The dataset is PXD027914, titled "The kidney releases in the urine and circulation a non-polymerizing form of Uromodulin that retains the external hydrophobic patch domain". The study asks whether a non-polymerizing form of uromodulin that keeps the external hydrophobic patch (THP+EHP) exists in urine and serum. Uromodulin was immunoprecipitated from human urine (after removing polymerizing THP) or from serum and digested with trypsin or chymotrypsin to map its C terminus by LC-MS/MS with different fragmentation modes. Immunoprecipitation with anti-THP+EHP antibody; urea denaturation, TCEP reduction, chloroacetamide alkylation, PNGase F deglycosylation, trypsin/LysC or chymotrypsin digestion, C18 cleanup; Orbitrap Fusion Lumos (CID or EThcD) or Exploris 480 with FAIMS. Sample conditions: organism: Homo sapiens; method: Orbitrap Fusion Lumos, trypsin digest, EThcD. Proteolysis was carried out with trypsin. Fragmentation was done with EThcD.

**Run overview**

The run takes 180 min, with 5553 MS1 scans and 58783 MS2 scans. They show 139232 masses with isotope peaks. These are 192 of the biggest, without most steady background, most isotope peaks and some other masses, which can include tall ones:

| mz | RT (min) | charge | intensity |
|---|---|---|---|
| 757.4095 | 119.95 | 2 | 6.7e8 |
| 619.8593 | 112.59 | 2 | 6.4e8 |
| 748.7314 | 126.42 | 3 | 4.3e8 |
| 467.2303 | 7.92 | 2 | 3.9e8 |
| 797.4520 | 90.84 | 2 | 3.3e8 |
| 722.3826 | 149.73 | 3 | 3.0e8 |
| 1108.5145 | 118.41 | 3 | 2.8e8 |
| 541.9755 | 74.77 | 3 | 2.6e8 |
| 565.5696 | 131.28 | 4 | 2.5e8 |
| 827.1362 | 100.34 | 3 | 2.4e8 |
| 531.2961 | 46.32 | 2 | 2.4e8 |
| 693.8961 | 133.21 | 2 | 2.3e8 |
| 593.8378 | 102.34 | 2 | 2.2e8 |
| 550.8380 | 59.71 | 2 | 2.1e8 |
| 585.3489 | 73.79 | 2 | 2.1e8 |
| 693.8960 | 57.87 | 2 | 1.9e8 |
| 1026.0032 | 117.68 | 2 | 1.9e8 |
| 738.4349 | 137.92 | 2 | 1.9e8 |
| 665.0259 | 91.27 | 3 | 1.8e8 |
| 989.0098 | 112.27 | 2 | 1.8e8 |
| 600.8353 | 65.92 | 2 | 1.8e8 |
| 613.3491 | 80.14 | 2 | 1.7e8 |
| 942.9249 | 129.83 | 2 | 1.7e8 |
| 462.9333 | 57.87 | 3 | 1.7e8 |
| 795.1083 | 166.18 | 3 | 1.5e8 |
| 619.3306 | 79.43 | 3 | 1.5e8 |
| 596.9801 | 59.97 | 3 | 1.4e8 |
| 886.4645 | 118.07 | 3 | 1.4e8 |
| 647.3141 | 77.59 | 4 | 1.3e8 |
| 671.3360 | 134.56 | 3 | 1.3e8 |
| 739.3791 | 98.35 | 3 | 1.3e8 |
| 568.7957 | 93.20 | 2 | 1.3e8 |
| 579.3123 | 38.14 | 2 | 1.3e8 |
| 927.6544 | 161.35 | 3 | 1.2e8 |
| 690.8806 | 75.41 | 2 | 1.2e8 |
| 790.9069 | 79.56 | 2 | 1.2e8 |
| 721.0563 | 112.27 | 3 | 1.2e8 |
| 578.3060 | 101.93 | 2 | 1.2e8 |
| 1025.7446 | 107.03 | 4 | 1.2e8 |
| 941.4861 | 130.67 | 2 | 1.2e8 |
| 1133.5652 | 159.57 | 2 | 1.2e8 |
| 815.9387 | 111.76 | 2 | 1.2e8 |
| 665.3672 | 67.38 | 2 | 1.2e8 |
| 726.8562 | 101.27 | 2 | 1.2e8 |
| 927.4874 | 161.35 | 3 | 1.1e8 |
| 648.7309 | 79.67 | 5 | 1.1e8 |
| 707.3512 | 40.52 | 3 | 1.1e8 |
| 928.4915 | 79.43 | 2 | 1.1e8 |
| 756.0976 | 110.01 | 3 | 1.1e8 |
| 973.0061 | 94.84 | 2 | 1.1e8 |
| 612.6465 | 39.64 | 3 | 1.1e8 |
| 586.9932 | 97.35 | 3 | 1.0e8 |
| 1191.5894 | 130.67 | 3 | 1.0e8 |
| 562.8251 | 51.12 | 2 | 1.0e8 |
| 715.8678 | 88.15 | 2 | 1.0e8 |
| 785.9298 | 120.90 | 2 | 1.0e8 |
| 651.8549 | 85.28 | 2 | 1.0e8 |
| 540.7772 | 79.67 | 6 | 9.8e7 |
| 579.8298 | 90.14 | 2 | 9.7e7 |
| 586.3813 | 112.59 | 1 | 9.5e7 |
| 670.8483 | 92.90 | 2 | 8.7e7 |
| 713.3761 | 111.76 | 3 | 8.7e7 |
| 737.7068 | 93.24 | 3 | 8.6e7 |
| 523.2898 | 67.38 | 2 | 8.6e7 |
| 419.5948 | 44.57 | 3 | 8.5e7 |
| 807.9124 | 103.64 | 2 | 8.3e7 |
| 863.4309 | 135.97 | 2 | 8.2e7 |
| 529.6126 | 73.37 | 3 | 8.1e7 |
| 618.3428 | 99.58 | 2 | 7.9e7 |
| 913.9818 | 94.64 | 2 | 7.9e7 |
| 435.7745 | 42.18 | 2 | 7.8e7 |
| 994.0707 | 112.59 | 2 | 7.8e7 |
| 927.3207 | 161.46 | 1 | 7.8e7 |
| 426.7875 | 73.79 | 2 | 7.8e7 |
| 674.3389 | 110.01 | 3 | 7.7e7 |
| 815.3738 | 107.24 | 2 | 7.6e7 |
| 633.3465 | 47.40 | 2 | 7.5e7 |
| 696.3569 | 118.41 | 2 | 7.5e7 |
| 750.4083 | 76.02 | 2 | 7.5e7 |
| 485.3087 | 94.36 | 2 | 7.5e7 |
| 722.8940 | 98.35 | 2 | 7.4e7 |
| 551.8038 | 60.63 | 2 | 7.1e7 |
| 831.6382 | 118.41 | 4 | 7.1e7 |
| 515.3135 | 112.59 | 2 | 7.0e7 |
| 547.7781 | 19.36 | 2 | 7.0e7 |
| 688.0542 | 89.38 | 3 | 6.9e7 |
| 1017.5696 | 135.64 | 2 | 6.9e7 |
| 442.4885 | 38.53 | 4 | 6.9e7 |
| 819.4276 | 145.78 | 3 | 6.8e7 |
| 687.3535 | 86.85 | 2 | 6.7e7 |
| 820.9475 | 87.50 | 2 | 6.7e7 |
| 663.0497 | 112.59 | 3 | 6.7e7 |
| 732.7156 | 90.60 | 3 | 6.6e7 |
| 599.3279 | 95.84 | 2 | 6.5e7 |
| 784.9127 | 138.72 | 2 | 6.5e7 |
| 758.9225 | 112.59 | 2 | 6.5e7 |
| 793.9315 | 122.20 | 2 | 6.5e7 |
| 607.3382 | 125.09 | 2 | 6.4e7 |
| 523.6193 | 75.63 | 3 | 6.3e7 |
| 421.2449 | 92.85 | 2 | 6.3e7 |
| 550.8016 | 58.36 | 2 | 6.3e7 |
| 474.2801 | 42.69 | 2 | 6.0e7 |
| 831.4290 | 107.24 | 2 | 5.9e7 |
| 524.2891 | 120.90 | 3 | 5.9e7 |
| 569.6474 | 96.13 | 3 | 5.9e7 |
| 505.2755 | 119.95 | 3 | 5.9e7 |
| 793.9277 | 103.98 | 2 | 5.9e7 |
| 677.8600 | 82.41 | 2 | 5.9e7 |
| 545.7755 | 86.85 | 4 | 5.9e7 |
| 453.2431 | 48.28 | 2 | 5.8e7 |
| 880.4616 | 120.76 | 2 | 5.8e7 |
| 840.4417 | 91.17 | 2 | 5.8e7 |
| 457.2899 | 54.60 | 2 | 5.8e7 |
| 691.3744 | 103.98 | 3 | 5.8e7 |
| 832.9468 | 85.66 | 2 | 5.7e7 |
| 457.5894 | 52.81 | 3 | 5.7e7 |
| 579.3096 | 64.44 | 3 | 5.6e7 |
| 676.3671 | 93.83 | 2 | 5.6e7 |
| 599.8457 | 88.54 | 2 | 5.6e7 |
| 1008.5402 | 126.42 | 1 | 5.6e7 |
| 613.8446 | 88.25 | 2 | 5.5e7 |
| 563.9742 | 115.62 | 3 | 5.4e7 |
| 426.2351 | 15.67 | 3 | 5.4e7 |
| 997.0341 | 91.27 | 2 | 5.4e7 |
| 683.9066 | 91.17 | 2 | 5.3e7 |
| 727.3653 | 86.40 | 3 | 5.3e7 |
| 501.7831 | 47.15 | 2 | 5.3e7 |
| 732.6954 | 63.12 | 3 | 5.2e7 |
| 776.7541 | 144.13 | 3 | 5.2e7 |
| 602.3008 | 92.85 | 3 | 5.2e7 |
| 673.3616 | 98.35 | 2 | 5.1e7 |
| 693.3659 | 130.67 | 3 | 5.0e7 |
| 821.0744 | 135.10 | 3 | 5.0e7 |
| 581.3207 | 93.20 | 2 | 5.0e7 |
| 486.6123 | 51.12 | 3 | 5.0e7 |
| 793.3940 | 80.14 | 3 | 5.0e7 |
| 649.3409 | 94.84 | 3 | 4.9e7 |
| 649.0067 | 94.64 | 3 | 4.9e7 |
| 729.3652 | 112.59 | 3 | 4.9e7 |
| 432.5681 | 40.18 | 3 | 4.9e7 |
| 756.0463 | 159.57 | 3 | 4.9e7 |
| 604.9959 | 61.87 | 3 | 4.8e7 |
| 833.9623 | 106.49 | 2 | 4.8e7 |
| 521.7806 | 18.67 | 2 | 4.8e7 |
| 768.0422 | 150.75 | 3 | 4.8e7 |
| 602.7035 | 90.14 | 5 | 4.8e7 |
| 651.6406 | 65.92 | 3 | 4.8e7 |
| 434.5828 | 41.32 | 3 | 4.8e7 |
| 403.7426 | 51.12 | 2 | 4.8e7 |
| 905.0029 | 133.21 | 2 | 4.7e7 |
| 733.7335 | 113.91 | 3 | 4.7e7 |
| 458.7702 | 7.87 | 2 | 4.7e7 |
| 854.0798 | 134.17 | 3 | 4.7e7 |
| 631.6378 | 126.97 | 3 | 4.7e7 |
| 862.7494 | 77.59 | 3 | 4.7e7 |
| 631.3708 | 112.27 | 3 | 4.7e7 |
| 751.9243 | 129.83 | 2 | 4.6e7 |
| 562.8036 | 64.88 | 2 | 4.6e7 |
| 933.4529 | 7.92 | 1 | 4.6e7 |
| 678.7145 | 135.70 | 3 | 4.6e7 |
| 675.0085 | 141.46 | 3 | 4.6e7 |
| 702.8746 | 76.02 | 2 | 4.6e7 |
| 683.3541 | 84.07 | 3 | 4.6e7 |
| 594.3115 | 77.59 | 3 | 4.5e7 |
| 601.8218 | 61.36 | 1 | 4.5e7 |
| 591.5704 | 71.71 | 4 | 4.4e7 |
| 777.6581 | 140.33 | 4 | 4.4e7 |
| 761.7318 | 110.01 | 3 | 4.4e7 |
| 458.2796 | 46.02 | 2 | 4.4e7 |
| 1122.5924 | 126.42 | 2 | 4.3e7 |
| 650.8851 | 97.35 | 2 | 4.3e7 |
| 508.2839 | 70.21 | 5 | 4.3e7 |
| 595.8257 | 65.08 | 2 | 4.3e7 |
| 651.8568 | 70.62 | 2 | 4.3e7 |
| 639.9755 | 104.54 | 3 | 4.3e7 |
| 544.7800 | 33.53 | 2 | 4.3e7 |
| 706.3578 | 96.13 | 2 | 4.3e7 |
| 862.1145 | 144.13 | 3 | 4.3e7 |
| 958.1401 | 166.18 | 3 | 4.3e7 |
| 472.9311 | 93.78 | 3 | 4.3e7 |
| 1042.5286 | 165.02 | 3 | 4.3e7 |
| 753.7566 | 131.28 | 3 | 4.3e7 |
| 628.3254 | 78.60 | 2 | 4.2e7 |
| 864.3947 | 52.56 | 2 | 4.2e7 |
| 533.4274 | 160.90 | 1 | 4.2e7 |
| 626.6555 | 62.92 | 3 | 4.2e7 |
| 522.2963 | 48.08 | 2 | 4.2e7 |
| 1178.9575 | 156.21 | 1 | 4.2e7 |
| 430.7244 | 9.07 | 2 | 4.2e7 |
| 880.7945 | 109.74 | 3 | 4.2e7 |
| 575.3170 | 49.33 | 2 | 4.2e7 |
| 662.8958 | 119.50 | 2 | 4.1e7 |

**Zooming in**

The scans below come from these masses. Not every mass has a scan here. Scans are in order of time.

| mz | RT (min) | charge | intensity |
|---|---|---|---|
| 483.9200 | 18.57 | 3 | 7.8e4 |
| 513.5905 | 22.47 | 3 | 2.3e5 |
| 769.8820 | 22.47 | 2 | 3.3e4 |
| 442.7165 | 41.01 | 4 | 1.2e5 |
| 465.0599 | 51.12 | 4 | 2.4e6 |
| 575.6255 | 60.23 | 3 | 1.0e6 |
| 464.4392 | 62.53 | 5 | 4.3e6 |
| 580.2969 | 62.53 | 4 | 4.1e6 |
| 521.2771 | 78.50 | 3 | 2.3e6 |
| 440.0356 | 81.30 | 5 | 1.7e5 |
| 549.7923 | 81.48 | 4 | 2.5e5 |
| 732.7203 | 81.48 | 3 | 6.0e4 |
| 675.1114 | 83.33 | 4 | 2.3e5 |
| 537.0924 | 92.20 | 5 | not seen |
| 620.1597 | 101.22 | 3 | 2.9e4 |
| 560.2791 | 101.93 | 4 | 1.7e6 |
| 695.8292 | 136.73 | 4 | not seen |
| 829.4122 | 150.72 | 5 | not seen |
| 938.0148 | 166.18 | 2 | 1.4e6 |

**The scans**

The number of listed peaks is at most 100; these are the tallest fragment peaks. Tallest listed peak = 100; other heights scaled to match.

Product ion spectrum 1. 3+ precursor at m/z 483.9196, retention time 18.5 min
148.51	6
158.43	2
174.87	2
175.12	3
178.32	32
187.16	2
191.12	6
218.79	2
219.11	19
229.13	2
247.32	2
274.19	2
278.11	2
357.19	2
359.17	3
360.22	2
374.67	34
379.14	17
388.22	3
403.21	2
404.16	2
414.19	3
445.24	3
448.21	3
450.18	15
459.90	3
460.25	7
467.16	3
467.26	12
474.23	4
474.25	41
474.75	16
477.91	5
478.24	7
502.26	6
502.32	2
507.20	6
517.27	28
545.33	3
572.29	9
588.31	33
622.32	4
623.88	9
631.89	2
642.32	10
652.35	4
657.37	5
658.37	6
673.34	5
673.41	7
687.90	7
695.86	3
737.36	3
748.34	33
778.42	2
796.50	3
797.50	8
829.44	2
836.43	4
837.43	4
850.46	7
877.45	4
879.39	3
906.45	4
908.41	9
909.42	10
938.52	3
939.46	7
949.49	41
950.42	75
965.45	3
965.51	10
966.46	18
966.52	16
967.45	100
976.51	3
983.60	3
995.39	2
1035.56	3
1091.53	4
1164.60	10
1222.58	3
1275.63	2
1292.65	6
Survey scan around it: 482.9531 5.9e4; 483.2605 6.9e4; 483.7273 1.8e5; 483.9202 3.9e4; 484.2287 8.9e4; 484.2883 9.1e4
Suggested sequence: QLTDFRKEEAGR
Assignment confidence: uncertain
Next best: n/a
Peak annotations:
y1: 175.12
c3: 360.22
parent-18^3: 477.91
parent-17^3: 478.24
c5: 622.32
z6: 673.34
c6: 778.42
z7: 829.44
z8: 976.51
c8: 1035.56
z9: 1091.53
c9: 1164.60
b11: 1275.63
c11: 1292.65

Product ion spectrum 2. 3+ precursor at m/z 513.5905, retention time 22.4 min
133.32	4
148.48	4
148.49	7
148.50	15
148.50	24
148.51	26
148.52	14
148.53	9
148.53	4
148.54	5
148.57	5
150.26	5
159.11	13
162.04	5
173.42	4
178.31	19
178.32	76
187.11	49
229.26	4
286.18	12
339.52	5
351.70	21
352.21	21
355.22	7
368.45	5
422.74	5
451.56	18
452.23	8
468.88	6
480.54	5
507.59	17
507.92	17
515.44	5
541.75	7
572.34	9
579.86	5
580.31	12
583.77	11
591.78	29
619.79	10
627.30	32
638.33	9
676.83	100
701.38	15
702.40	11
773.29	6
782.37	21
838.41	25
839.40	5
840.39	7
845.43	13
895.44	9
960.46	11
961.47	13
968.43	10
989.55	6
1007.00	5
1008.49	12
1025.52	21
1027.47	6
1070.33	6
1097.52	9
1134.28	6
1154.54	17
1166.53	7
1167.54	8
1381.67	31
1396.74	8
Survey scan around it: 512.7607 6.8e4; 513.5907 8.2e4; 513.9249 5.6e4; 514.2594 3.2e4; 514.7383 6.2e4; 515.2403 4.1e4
Suggested sequence: SVVATPEGSDHGNIR
Assignment confidence: secure
Next best: n/a
Peak annotations:
a2: 159.11
b2: 187.11
b3: 286.18
y13^3: 451.56
parent-18^3: 507.59
parent-18^3 13C: 507.92
c6: 572.34
z5: 580.31
z11^2: 583.77
y11^2: 591.78
y12^2: 627.30
y13^2: 676.83
c7: 701.38
z7: 782.37
z8+1: 840.39
c9: 845.43
c10: 960.46
c10 13C: 961.47
z9: 968.43
c11: 1097.52
c12: 1154.54
z11: 1166.53
z11+1: 1167.54
c14: 1381.67

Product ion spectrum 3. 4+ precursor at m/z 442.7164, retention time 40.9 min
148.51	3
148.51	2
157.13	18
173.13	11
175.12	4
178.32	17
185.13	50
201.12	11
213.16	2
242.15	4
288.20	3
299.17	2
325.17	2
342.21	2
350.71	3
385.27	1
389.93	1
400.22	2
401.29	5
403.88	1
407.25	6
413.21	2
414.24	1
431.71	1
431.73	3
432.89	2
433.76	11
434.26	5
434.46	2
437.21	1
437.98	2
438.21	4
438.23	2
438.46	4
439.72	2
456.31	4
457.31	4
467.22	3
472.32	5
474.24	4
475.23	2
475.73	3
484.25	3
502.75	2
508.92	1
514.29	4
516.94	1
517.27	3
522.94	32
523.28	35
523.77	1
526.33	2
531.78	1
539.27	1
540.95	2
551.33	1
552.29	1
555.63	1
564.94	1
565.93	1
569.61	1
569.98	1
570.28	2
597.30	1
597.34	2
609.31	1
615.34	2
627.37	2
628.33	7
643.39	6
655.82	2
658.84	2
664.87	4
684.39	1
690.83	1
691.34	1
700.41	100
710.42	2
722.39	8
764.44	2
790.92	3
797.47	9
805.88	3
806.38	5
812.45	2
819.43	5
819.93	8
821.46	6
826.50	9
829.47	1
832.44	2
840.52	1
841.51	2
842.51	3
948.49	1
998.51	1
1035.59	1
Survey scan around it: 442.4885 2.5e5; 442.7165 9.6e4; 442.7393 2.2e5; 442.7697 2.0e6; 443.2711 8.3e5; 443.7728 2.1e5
Suggested sequence: ENDISFIAAGHHATER
Assignment confidence: probable
Next best: n/a
Peak annotations:
y1: 175.12
y11^3: 403.88
z8^2: 431.71
y12^3: 432.89
c12^3: 437.21
parent-18^4: 438.21
parent-17^4: 438.46
y8^2: 439.72
z9^2: 467.22
y9^2: 475.23
y14^3: 508.92
z10^2: 523.77
y10^2: 531.78
z11^2: 597.30
c13^2: 690.83
c13^2 13C: 691.34
c15^2: 805.88
c15^2 13C: 806.38

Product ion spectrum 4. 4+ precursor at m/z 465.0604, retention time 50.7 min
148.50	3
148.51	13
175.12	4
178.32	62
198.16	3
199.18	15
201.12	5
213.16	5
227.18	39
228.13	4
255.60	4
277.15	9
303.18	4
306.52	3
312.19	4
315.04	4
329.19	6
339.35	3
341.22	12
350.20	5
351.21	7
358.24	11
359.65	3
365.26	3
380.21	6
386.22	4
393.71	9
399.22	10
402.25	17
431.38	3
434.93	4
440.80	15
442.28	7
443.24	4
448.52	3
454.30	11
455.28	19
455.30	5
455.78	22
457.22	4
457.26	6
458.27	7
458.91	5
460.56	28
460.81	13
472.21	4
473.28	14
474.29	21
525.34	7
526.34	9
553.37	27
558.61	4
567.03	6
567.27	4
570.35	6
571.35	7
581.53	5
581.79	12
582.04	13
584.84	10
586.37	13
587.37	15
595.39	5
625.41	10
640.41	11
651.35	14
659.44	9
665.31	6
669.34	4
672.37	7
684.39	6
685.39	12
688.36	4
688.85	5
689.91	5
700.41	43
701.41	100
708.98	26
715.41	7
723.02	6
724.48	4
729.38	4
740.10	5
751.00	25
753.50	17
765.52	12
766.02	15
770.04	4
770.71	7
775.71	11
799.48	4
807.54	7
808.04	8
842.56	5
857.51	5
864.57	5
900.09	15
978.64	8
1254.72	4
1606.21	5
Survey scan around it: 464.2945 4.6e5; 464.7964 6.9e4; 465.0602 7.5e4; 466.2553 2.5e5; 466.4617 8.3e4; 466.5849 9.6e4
Suggested sequence: QVIRPLRKPLVVLTPK
Assignment confidence: secure
Next best: n/a
Peak annotations:
b2: 228.13
int. LTP: 312.19
z3: 329.19
b3: 341.22
c3: 358.24
c7^2: 440.80
z4: 442.28
y12^3: 454.30
parent-18^4: 460.56
parent-17^4: 460.81
c9^2: 553.37
z6: 640.41
c11^2: 659.44
c12^2: 708.98
c6: 724.48
z13^2: 751.00
z7: 753.50
c13^2: 765.52
c13^2 13C: 766.02
c15^2: 864.57
z9: 978.64

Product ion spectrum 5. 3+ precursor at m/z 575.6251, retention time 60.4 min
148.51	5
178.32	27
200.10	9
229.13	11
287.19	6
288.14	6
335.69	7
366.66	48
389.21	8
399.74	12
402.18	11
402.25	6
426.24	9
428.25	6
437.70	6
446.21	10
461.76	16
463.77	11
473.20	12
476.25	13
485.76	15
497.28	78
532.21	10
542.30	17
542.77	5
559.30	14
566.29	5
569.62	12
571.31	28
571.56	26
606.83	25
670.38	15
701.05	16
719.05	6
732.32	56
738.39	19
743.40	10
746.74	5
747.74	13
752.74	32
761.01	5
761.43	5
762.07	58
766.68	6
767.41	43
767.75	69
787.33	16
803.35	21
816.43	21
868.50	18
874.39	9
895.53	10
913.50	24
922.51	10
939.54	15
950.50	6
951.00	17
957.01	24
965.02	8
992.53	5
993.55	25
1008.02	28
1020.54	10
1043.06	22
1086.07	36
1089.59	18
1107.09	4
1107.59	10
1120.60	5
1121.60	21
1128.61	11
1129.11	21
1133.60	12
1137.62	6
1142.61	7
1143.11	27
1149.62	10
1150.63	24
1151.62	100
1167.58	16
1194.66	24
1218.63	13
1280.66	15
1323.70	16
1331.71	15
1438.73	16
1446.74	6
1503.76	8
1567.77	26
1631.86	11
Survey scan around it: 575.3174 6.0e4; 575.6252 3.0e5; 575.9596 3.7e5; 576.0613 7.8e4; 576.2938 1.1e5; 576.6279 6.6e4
Suggested sequence: QYHIVPIAAPSEDER
Assignment confidence: secure
Next best: n/a
Peak annotations:
z2: 288.14
y6^2: 366.66
y7^2: 402.18
b7^2: 426.24
y8^2: 437.70
c3: 446.21
b8^2: 461.76
b9^2: 497.28
z4: 532.21
y10^2: 542.77
c4: 559.30
parent-18^3: 569.62
y6: 732.32
b6: 738.39
z7: 787.33
y7: 803.35
c7: 868.50
y8: 874.39
b8: 922.51
c8: 939.54
b9: 993.55
z11: 1167.58
c11: 1194.66
z12: 1280.66
c12: 1323.70
c13: 1438.73
c14: 1567.77

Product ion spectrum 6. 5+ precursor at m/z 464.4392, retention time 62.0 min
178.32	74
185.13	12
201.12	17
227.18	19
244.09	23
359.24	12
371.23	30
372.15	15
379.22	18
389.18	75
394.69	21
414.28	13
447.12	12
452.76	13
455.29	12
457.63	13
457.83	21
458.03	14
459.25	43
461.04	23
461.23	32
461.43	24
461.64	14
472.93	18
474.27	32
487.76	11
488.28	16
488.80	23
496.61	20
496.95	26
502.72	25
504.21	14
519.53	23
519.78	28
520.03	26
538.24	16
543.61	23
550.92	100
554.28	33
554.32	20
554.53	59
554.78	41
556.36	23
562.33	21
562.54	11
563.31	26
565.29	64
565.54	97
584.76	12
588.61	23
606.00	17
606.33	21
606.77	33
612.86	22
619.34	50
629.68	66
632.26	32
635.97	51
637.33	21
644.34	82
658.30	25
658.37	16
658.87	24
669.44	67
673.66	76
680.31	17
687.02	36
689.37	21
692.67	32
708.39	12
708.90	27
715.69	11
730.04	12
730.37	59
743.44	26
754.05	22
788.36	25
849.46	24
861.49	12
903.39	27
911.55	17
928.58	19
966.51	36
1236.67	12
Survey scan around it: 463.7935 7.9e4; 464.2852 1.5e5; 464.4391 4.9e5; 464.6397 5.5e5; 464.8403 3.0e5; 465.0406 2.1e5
Suggested sequence: NEQDAGRDTAHFGPHLAALGLK
Assignment confidence: secure
Next best: n/a
Peak annotations:
int. LA: 185.13
b2: 244.09
b3: 372.15
c3: 389.18
c7^2: 394.69
z4: 414.28
parent-17^5: 461.04
parent-17^5 13C: 461.23
parent-17^5 13C2: 461.43
parent-17^5 13C3: 461.64
z14^3: 472.93
y10^2: 488.80
c9^2: 502.72
c4: 504.21
c10^2: 538.24
c15^3: 550.92
z11^2: 554.32
z6: 556.36
y11^2: 562.33
z16^3: 563.31
c16^3: 588.61
z18^3: 606.00
z18^3 13C: 606.33
c11^2: 606.77
c6: 632.26
c18^3: 635.97
z19^3: 644.34
z13^2: 658.37
z13^2 13C: 658.87
z7: 669.44
c19^3: 673.66
c12^2: 680.31
z20^3: 687.02
c20^3: 692.67
y14-17^2: 708.39
z14^2: 708.90
z21^3: 730.04
c21^3: 730.37
c7: 788.36
c8: 903.39

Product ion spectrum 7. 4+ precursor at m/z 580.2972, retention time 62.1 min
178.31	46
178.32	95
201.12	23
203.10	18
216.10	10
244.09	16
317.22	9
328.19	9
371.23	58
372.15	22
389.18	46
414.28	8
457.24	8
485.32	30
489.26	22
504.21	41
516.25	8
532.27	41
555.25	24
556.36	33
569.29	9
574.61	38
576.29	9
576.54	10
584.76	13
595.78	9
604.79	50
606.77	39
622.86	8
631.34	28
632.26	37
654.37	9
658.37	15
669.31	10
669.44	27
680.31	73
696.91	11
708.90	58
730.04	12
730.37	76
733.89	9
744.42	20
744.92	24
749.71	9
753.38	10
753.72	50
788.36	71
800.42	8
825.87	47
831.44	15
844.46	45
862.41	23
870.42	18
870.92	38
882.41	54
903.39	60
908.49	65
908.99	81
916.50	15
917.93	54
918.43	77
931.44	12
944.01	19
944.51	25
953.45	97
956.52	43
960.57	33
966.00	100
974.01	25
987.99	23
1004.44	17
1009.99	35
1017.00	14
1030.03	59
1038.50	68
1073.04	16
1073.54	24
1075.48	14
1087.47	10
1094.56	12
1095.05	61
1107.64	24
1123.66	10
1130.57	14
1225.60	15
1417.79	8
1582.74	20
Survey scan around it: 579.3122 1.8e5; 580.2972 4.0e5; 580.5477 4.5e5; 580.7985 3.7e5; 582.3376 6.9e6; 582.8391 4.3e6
Same neutral mass as scan 6, at another charge and at about the same time. Recurring here: that scan's c12^2, c21^3, z4, z6, z7, z13^2, z14^2 and z21^3.
Suggested sequence: NEQDAGRDTAHFGPHLAALGLK
Assignment confidence: secure
Next best: n/a
Peak annotations:
a2: 216.10
b2: 244.09
y3: 317.22
b3: 372.15
c3: 389.18
z4: 414.28
z5: 485.32
c4: 504.21
z6: 556.36
c11^2: 606.77
z12^2: 622.86
c6: 632.26
z13^2: 658.37
z7: 669.44
c12^2: 680.31
z14^2: 708.90
z21^3: 730.04
c21^3: 730.37
c7: 788.36
c15^2: 825.87
z16^2: 844.46
c16^2: 882.41
c8: 903.39
z18^2: 908.49
z18^2 13C: 908.99
y18^2: 916.50
c17^2: 917.93
c17^2 13C: 918.43
c18^2: 953.45
z10: 960.57
z19^2: 966.00
y19^2: 974.01
c9: 1004.44
c19^2: 1009.99
z20^2: 1030.03
c20^2: 1038.50
c10: 1075.48
z21^2: 1094.56
c21^2: 1095.05
z11: 1107.64
y11: 1123.66
z14+1: 1417.79

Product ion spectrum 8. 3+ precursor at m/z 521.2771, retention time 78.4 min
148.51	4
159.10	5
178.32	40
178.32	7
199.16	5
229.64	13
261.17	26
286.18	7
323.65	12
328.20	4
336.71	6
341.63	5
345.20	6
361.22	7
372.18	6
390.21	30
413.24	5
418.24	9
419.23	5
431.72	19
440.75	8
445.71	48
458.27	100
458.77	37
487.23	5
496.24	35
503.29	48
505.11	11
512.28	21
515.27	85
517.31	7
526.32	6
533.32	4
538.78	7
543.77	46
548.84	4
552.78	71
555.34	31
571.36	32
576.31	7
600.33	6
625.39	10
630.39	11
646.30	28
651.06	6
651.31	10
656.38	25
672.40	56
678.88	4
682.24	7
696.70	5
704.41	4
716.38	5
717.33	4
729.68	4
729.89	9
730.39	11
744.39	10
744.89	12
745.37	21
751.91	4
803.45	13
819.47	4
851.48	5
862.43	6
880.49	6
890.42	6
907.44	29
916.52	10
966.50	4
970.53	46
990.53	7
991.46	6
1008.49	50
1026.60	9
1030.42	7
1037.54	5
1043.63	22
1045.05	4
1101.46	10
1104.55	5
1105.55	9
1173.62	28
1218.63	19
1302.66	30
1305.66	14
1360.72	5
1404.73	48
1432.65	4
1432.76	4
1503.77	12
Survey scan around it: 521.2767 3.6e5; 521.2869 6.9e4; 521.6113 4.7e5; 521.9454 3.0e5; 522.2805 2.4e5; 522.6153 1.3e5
Suggested sequence: SRELC[Carbamidomethyl]PFTLPSVR
Assignment confidence: secure
Next best: n/a
Peak annotations:
z1: 159.10
y4^2: 229.64
c2: 261.17
y5^2: 286.18
b5^2: 323.65
y6^2: 336.71
z3: 345.20
y3: 361.22
b6^2: 372.18
c3: 390.21
b7^2: 445.71
y4: 458.27
y8^2: 458.77
b8-18^2: 487.23
b8^2: 496.24
c4: 503.29
parent-18^3: 515.27
y9^2: 538.78
b9-18^2: 543.77
b9^2: 552.78
z5: 555.34
y5: 571.36
b5: 646.30
z6: 656.38
y6: 672.40
z12^2: 729.89
z12^2 13C: 730.39
z7: 803.45
y7: 819.47
b7: 890.42
c7: 907.44
y8: 916.52
b8: 991.46
c8: 1008.49
b9: 1104.55
z10: 1173.62
c10: 1218.63
z11: 1302.66
c11: 1305.66
c12: 1404.73

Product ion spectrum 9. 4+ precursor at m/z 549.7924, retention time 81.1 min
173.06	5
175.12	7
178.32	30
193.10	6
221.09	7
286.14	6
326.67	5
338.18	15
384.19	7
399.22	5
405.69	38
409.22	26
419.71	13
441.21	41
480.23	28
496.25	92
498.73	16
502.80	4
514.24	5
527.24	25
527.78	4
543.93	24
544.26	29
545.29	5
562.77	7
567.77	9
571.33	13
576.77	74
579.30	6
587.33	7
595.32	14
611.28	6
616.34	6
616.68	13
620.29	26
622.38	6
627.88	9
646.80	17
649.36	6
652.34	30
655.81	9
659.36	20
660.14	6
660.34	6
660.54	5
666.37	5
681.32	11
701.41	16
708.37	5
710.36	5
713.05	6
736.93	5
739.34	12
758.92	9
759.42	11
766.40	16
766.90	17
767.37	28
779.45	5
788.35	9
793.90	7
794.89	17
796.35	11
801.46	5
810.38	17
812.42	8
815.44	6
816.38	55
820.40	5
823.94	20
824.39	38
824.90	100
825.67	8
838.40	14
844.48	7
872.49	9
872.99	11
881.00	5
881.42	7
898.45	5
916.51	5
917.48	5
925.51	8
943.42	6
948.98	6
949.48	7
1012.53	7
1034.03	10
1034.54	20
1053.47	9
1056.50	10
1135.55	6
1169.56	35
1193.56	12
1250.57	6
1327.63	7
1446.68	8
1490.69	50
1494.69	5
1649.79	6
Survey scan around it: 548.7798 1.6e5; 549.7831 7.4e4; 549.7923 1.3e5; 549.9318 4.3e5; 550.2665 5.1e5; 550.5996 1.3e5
Suggested sequence: GYESGAVDFLHKPLDIHAVK
Assignment confidence: secure
Next best: n/a
Peak annotations:
a2: 193.10
b2: 221.09
z9^2: 502.80
parent-18^4: 545.29
z10^2: 571.33
y16^3: 587.33
y17^3: 616.34
y17^3 13C: 616.68
z11^2: 627.88
y18^3: 659.36
z6: 666.37
c7: 681.32
z12^2: 701.41
z19^3: 708.37
z13^2: 758.92
z13^2 13C: 759.42
c14^2: 766.40
c14^2 13C: 766.90
z7: 779.45
c8: 796.35
z16^2: 872.49
z16^2 13C: 872.99
c9: 943.42
c17^2: 948.98
c17^2 13C: 949.48
c19^2: 1034.03
c19^2 13C: 1034.54
c10: 1056.50
c11: 1193.56

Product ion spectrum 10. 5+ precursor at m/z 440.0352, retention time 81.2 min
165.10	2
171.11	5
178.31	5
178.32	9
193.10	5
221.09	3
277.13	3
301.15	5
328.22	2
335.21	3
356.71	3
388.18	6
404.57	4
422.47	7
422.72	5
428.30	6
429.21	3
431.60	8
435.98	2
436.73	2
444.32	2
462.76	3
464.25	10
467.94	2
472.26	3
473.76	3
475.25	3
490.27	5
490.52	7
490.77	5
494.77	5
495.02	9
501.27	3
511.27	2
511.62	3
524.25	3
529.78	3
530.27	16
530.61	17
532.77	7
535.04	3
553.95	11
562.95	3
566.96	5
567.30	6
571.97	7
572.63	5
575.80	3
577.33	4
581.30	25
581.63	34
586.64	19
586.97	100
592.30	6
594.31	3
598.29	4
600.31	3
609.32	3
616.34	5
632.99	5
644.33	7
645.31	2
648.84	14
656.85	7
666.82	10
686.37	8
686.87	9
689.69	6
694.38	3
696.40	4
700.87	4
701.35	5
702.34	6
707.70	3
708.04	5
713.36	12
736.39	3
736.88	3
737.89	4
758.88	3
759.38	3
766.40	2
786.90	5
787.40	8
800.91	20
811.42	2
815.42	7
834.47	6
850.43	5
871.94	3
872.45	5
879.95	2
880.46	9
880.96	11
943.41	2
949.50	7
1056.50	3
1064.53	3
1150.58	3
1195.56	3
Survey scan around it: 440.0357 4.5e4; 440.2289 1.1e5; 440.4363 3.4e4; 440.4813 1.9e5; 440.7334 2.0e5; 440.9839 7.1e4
The same neutral mass as scan 9, at another charge and at about the same time. Recurring here: scan 9's b2, c9, c10, c14^2 and y17^3.
Suggested sequence: GYESGAVDFLHKPLDIHAVK
Assignment confidence: probable
Next best: n/a
Peak annotations:
a2: 193.10
b2: 221.09
z12^3: 467.94
c14^3: 511.27
y13^3: 511.62
b16^3: 581.63
y17^3: 616.34
c17^3: 632.99
c19^3: 689.69
b13^2: 701.35
c14^2: 766.40
b16^2: 871.94
b16^2 13C: 872.45
c16^2: 880.46
c16^2 13C: 880.96
c9: 943.41
c10: 1056.50

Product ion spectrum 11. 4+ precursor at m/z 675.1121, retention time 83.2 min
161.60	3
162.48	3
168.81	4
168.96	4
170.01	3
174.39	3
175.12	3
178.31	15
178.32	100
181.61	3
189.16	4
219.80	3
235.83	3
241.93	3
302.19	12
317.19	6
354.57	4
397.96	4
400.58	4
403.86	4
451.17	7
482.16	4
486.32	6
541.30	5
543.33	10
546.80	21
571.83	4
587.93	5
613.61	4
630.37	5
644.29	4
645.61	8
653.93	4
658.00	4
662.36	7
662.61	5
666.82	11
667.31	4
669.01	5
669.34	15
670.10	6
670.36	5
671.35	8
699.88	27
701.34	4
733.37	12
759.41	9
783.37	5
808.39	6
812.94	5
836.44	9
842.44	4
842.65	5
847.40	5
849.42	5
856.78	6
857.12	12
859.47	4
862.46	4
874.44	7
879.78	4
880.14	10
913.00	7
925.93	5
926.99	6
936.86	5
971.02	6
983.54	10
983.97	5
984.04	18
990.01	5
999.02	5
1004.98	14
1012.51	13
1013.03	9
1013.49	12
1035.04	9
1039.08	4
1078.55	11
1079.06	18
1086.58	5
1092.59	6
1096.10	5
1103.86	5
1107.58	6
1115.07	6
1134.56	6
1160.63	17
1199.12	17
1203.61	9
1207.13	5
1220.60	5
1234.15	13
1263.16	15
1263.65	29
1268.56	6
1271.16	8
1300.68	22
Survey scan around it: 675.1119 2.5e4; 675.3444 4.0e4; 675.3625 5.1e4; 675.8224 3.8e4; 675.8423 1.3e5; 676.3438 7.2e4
Suggested sequence: RQAIGSEDVIDVRPADLLKPEM[Oxidation]TK
Assignment confidence: secure
Next best: n/a
Peak annotations:
c2: 302.19
c4: 486.32
c5: 543.33
c6: 630.37
z12^2: 699.88
z6: 733.37
c7: 759.41
c15^2: 812.94
z23^3: 842.44
c23^3: 856.78
c23^3 13C: 857.12
y7: 862.46
c8: 874.44
z16^2: 913.00
c17^2: 926.99
c18^2: 983.54
c18^2 13C: 984.04
z18^2: 1035.04
b19^2: 1039.08
z19^2: 1078.55
z19^2 13C: 1079.06
c10: 1086.58
c20^2: 1096.10
y20^2: 1115.07
c21^2: 1160.63
z22^2: 1199.12
y22^2: 1207.13
c22^2: 1234.15
z23^2: 1263.16
z23^2 13C: 1263.65
y23^2: 1271.16
c12: 1300.68

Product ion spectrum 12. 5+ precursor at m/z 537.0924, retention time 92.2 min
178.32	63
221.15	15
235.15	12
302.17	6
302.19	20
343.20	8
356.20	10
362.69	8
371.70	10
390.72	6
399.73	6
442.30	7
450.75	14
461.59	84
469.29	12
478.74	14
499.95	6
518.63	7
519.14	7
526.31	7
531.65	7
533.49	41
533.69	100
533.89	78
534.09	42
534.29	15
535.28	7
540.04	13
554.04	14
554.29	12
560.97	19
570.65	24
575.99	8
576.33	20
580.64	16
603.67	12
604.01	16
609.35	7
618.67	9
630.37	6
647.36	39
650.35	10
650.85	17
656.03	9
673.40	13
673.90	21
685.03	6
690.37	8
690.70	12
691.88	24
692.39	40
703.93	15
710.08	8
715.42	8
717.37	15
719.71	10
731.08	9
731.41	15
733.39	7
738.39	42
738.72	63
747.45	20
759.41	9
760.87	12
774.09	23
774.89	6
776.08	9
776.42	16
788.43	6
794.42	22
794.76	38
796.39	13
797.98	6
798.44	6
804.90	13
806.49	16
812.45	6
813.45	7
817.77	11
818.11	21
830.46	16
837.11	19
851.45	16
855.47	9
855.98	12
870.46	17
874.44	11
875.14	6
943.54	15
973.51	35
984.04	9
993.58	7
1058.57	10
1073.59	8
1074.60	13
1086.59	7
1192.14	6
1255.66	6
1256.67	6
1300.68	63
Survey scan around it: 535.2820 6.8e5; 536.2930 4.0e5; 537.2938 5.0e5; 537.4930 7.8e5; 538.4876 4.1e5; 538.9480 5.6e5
Relative to scan 11, the neutral mass is about 15.99 Da lighter. The peaks in common include scan 11's c2, c6, c7, c8, c10 and c12. Shifted by that mass, divided by the ion's charge: scan 11's c23^3 to 851.45, z6 to 717.37, z12^2 to 691.88, z23^3 to 837.11.
Suggested sequence: RQAIGSEDVIDVRPADLLKPEMTK
Assignment confidence: secure
Next best: n/a
Peak annotations:
b4^2: 235.15
c2: 302.19
b3: 356.20
b7-18^2: 362.69
b7^2: 371.70
z12^3: 461.59
b4: 469.29
b9^2: 478.74
y13^3: 499.95
b5: 526.31
parent-18^5: 533.49
parent-17^5: 533.69
parent-17^5 13C: 533.89
parent-17^5 13C2: 534.09
parent-17^5 13C3: 534.29
b10^2: 535.28
z15^3: 570.65
y15^3: 575.99
c16^3: 580.64
z16^3: 603.67
z16^3 13C: 604.01
c6: 630.37
y17^3: 647.36
b18^3: 650.35
c12^2: 650.85
c18^3: 656.03
z18^3: 685.03
y18^3: 690.37
y18^3 13C: 690.70
z12^2: 691.88
z12^2 13C: 692.39
z6: 717.37
c20^3: 731.08
c20^3 13C: 731.41
y6: 733.39
y20^3: 738.39
y20^3 13C: 738.72
c7: 759.41
c21^3: 774.09
y21^3: 776.08
y21^3 13C: 776.42
z22^3: 794.42
z22^3 13C: 794.76
c22^3: 817.77
c22^3 13C: 818.11
z7: 830.46
z23^3: 837.11
c23^3: 851.45
z15^2: 855.47
z15^2 13C: 855.98
c16^2: 870.46
c8: 874.44
z8: 943.54
c9: 973.51
z9: 1058.57
y9: 1074.60
c10: 1086.59
c12: 1300.68

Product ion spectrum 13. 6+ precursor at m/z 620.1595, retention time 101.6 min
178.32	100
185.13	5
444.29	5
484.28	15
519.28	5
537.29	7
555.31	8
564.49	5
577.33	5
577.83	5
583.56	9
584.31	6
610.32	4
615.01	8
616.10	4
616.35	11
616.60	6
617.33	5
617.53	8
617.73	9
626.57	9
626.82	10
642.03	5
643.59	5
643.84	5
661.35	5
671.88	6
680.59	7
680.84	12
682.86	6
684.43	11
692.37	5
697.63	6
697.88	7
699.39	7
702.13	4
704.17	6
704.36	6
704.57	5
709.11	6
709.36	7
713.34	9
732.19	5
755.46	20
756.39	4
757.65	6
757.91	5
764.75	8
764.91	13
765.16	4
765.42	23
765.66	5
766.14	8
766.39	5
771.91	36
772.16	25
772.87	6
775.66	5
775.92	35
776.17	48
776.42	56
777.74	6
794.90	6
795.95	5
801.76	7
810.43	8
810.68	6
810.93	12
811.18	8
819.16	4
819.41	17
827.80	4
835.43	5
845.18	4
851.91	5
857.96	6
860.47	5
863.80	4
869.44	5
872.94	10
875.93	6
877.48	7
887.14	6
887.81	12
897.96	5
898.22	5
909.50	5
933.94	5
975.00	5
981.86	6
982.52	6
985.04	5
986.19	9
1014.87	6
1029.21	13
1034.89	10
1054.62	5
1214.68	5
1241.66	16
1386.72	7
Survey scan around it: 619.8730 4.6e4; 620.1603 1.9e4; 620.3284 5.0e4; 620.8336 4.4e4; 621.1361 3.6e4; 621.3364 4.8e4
Suggested sequence: unidentified

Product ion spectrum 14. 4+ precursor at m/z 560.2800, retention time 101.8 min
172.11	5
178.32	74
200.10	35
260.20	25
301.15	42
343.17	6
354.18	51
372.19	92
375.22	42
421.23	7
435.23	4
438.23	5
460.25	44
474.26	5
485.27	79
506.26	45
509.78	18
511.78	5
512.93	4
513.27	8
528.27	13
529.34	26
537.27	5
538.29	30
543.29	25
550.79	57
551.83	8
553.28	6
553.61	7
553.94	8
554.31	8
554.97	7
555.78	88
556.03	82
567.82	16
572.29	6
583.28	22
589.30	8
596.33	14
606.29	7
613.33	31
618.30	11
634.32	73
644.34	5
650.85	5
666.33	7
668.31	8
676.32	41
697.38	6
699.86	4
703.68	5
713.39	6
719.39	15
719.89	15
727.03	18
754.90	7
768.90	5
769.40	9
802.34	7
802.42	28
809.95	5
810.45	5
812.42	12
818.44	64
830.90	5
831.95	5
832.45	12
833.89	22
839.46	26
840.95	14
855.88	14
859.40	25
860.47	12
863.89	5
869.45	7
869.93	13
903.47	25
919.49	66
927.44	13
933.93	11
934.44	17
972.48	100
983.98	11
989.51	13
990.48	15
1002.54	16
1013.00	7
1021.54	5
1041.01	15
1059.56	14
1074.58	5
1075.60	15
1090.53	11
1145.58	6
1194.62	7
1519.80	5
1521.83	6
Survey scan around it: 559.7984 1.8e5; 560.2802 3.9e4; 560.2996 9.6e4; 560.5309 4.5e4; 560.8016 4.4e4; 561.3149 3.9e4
Suggested sequence: ELLRDPYWPLHADDDLGGR
Assignment confidence: secure
Next best: n/a
Peak annotations:
b7-18^2: 435.23
b8-18^2: 528.27
c4: 529.34
b8^2: 537.27
parent-18^4: 555.78
parent-17^4: 556.03
y11^2: 583.28
c10^2: 650.85
z12^2: 668.31
y12^2: 676.32
c11^2: 719.39
c11^2 13C: 719.89
c12^2: 754.90
z8: 802.34
c13^2: 812.42
z15^2: 855.88
y15^2: 863.89
b7-18: 869.45
c14^2: 869.93
c15^2: 927.44
z16^2: 933.93
z16^2 13C: 934.44
c16^2: 983.98
z17^2: 990.48
c18^2: 1041.01

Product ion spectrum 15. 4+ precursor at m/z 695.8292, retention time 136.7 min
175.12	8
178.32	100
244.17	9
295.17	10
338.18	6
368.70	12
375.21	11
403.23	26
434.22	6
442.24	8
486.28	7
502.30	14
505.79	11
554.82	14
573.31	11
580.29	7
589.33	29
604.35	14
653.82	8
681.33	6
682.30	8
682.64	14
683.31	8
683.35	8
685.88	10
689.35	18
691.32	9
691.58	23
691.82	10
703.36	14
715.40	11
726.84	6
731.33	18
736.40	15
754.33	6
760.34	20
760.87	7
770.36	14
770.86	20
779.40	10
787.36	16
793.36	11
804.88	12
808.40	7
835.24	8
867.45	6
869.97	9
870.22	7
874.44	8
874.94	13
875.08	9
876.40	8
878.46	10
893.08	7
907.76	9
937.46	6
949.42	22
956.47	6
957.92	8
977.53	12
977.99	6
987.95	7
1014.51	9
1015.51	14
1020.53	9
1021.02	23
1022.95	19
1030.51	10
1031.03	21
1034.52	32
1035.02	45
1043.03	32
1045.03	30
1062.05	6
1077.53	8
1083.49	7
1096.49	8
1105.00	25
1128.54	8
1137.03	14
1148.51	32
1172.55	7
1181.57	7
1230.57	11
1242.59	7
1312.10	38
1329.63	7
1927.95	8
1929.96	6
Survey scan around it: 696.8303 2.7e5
Suggested sequence: SAFDAWLNNHAAHSDPYFFSVIDR
Assignment confidence: secure
Next best: n/a
Peak annotations:
y1: 175.12
y5^2: 295.17
y6^2: 368.70
y3: 403.23
z7^2: 434.22
y7^2: 442.24
z4: 486.28
y4: 502.30
z5: 573.31
y5: 589.33
b18^3: 682.30
b18^3 13C: 682.64
parent-18^4: 691.32
parent-17^4: 691.58
parent-17^4 13C: 691.82
c13^2: 726.84
b19^3: 731.33
y6: 736.40
b20^3: 760.34
c14^2: 770.36
c14^2 13C: 770.86
b21^3: 793.36
z14^2: 804.88
c7: 808.40
z7: 867.45
c23^3: 875.08
c16^2: 876.40
z23^3: 893.08
b17^2: 949.42
c17^2: 957.92
b18^2: 1022.95
z8: 1030.51
b19^2: 1096.49
c19^2: 1105.00
z19^2: 1137.03
c20^2: 1148.51
z20^2: 1172.55
z10: 1242.59
c23^2: 1312.10
z11: 1329.63

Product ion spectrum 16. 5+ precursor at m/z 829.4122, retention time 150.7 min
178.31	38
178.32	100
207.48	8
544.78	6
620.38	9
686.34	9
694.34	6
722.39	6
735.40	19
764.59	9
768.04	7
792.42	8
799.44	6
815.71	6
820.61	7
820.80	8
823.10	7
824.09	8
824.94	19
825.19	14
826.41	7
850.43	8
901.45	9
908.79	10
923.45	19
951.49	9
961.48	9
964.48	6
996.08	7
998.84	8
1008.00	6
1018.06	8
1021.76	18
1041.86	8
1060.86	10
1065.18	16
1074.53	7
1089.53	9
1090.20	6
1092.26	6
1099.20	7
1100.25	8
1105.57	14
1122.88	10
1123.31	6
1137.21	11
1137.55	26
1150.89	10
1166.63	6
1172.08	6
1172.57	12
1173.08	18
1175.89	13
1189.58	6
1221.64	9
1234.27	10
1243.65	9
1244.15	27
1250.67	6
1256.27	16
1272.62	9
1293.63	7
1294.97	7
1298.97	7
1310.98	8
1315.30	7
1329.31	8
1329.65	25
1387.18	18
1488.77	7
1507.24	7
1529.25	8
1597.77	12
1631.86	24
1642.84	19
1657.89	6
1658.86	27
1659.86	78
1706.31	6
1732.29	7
Suggested sequence: TFLLQDDDGQIIDAHSISAGLDYPGIGPEHAWLHDIGR
Assignment confidence: probable
Next best: n/a
Peak annotations:
z9^2: 544.78
c5: 620.38
z12^2: 686.34
y12^2: 694.34
c6: 735.40
c7: 850.43
z16^2: 901.45
z26^3: 923.45
z8: 951.49
z28^3: 998.84
c30^3: 1065.18
z32^3: 1137.21
z32^3 13C: 1137.55
c32^3: 1150.89
c22^2: 1172.08
c22^2 13C: 1172.57
c22^2 13C2: 1173.08
c34^3: 1234.27
c35^3: 1272.62
b24^2: 1293.63
y36^3: 1298.97
c37^3: 1329.31
c37^3 13C: 1329.65
c26^2: 1387.18

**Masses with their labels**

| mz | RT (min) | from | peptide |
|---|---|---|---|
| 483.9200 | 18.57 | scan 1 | QLTDFRKEEAGR (only a guess) |
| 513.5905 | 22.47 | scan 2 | SVVATPEGSDHGNIR |
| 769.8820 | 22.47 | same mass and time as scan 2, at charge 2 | SVVATPEGSDHGNIR |
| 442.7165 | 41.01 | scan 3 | ENDISFIAAGHHATER |
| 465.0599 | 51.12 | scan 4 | QVIRPLRKPLVVLTPK |
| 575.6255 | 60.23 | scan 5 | QYHIVPIAAPSEDER |
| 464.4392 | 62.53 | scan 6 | NEQDAGRDTAHFGPHLAALGLK |
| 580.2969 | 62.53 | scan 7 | NEQDAGRDTAHFGPHLAALGLK |
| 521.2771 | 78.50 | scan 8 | SRELC[Carbamidomethyl]PFTLPSVR |
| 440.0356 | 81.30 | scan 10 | GYESGAVDFLHKPLDIHAVK |
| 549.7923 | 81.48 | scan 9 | GYESGAVDFLHKPLDIHAVK |
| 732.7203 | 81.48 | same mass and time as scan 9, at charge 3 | GYESGAVDFLHKPLDIHAVK |
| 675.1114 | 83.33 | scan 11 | RQAIGSEDVIDVRPADLLKPEM[Oxidation]TK |
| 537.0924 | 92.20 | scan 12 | RQAIGSEDVIDVRPADLLKPEMTK |
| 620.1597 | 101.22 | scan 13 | unknown |
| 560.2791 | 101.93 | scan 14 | ELLRDPYWPLHADDDLGGR |
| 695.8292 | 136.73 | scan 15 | SAFDAWLNNHAAHSDPYFFSVIDR |
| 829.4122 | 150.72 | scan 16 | TFLLQDDDGQIIDAHSISAGLDYPGIGPEHAWLHDIGR |
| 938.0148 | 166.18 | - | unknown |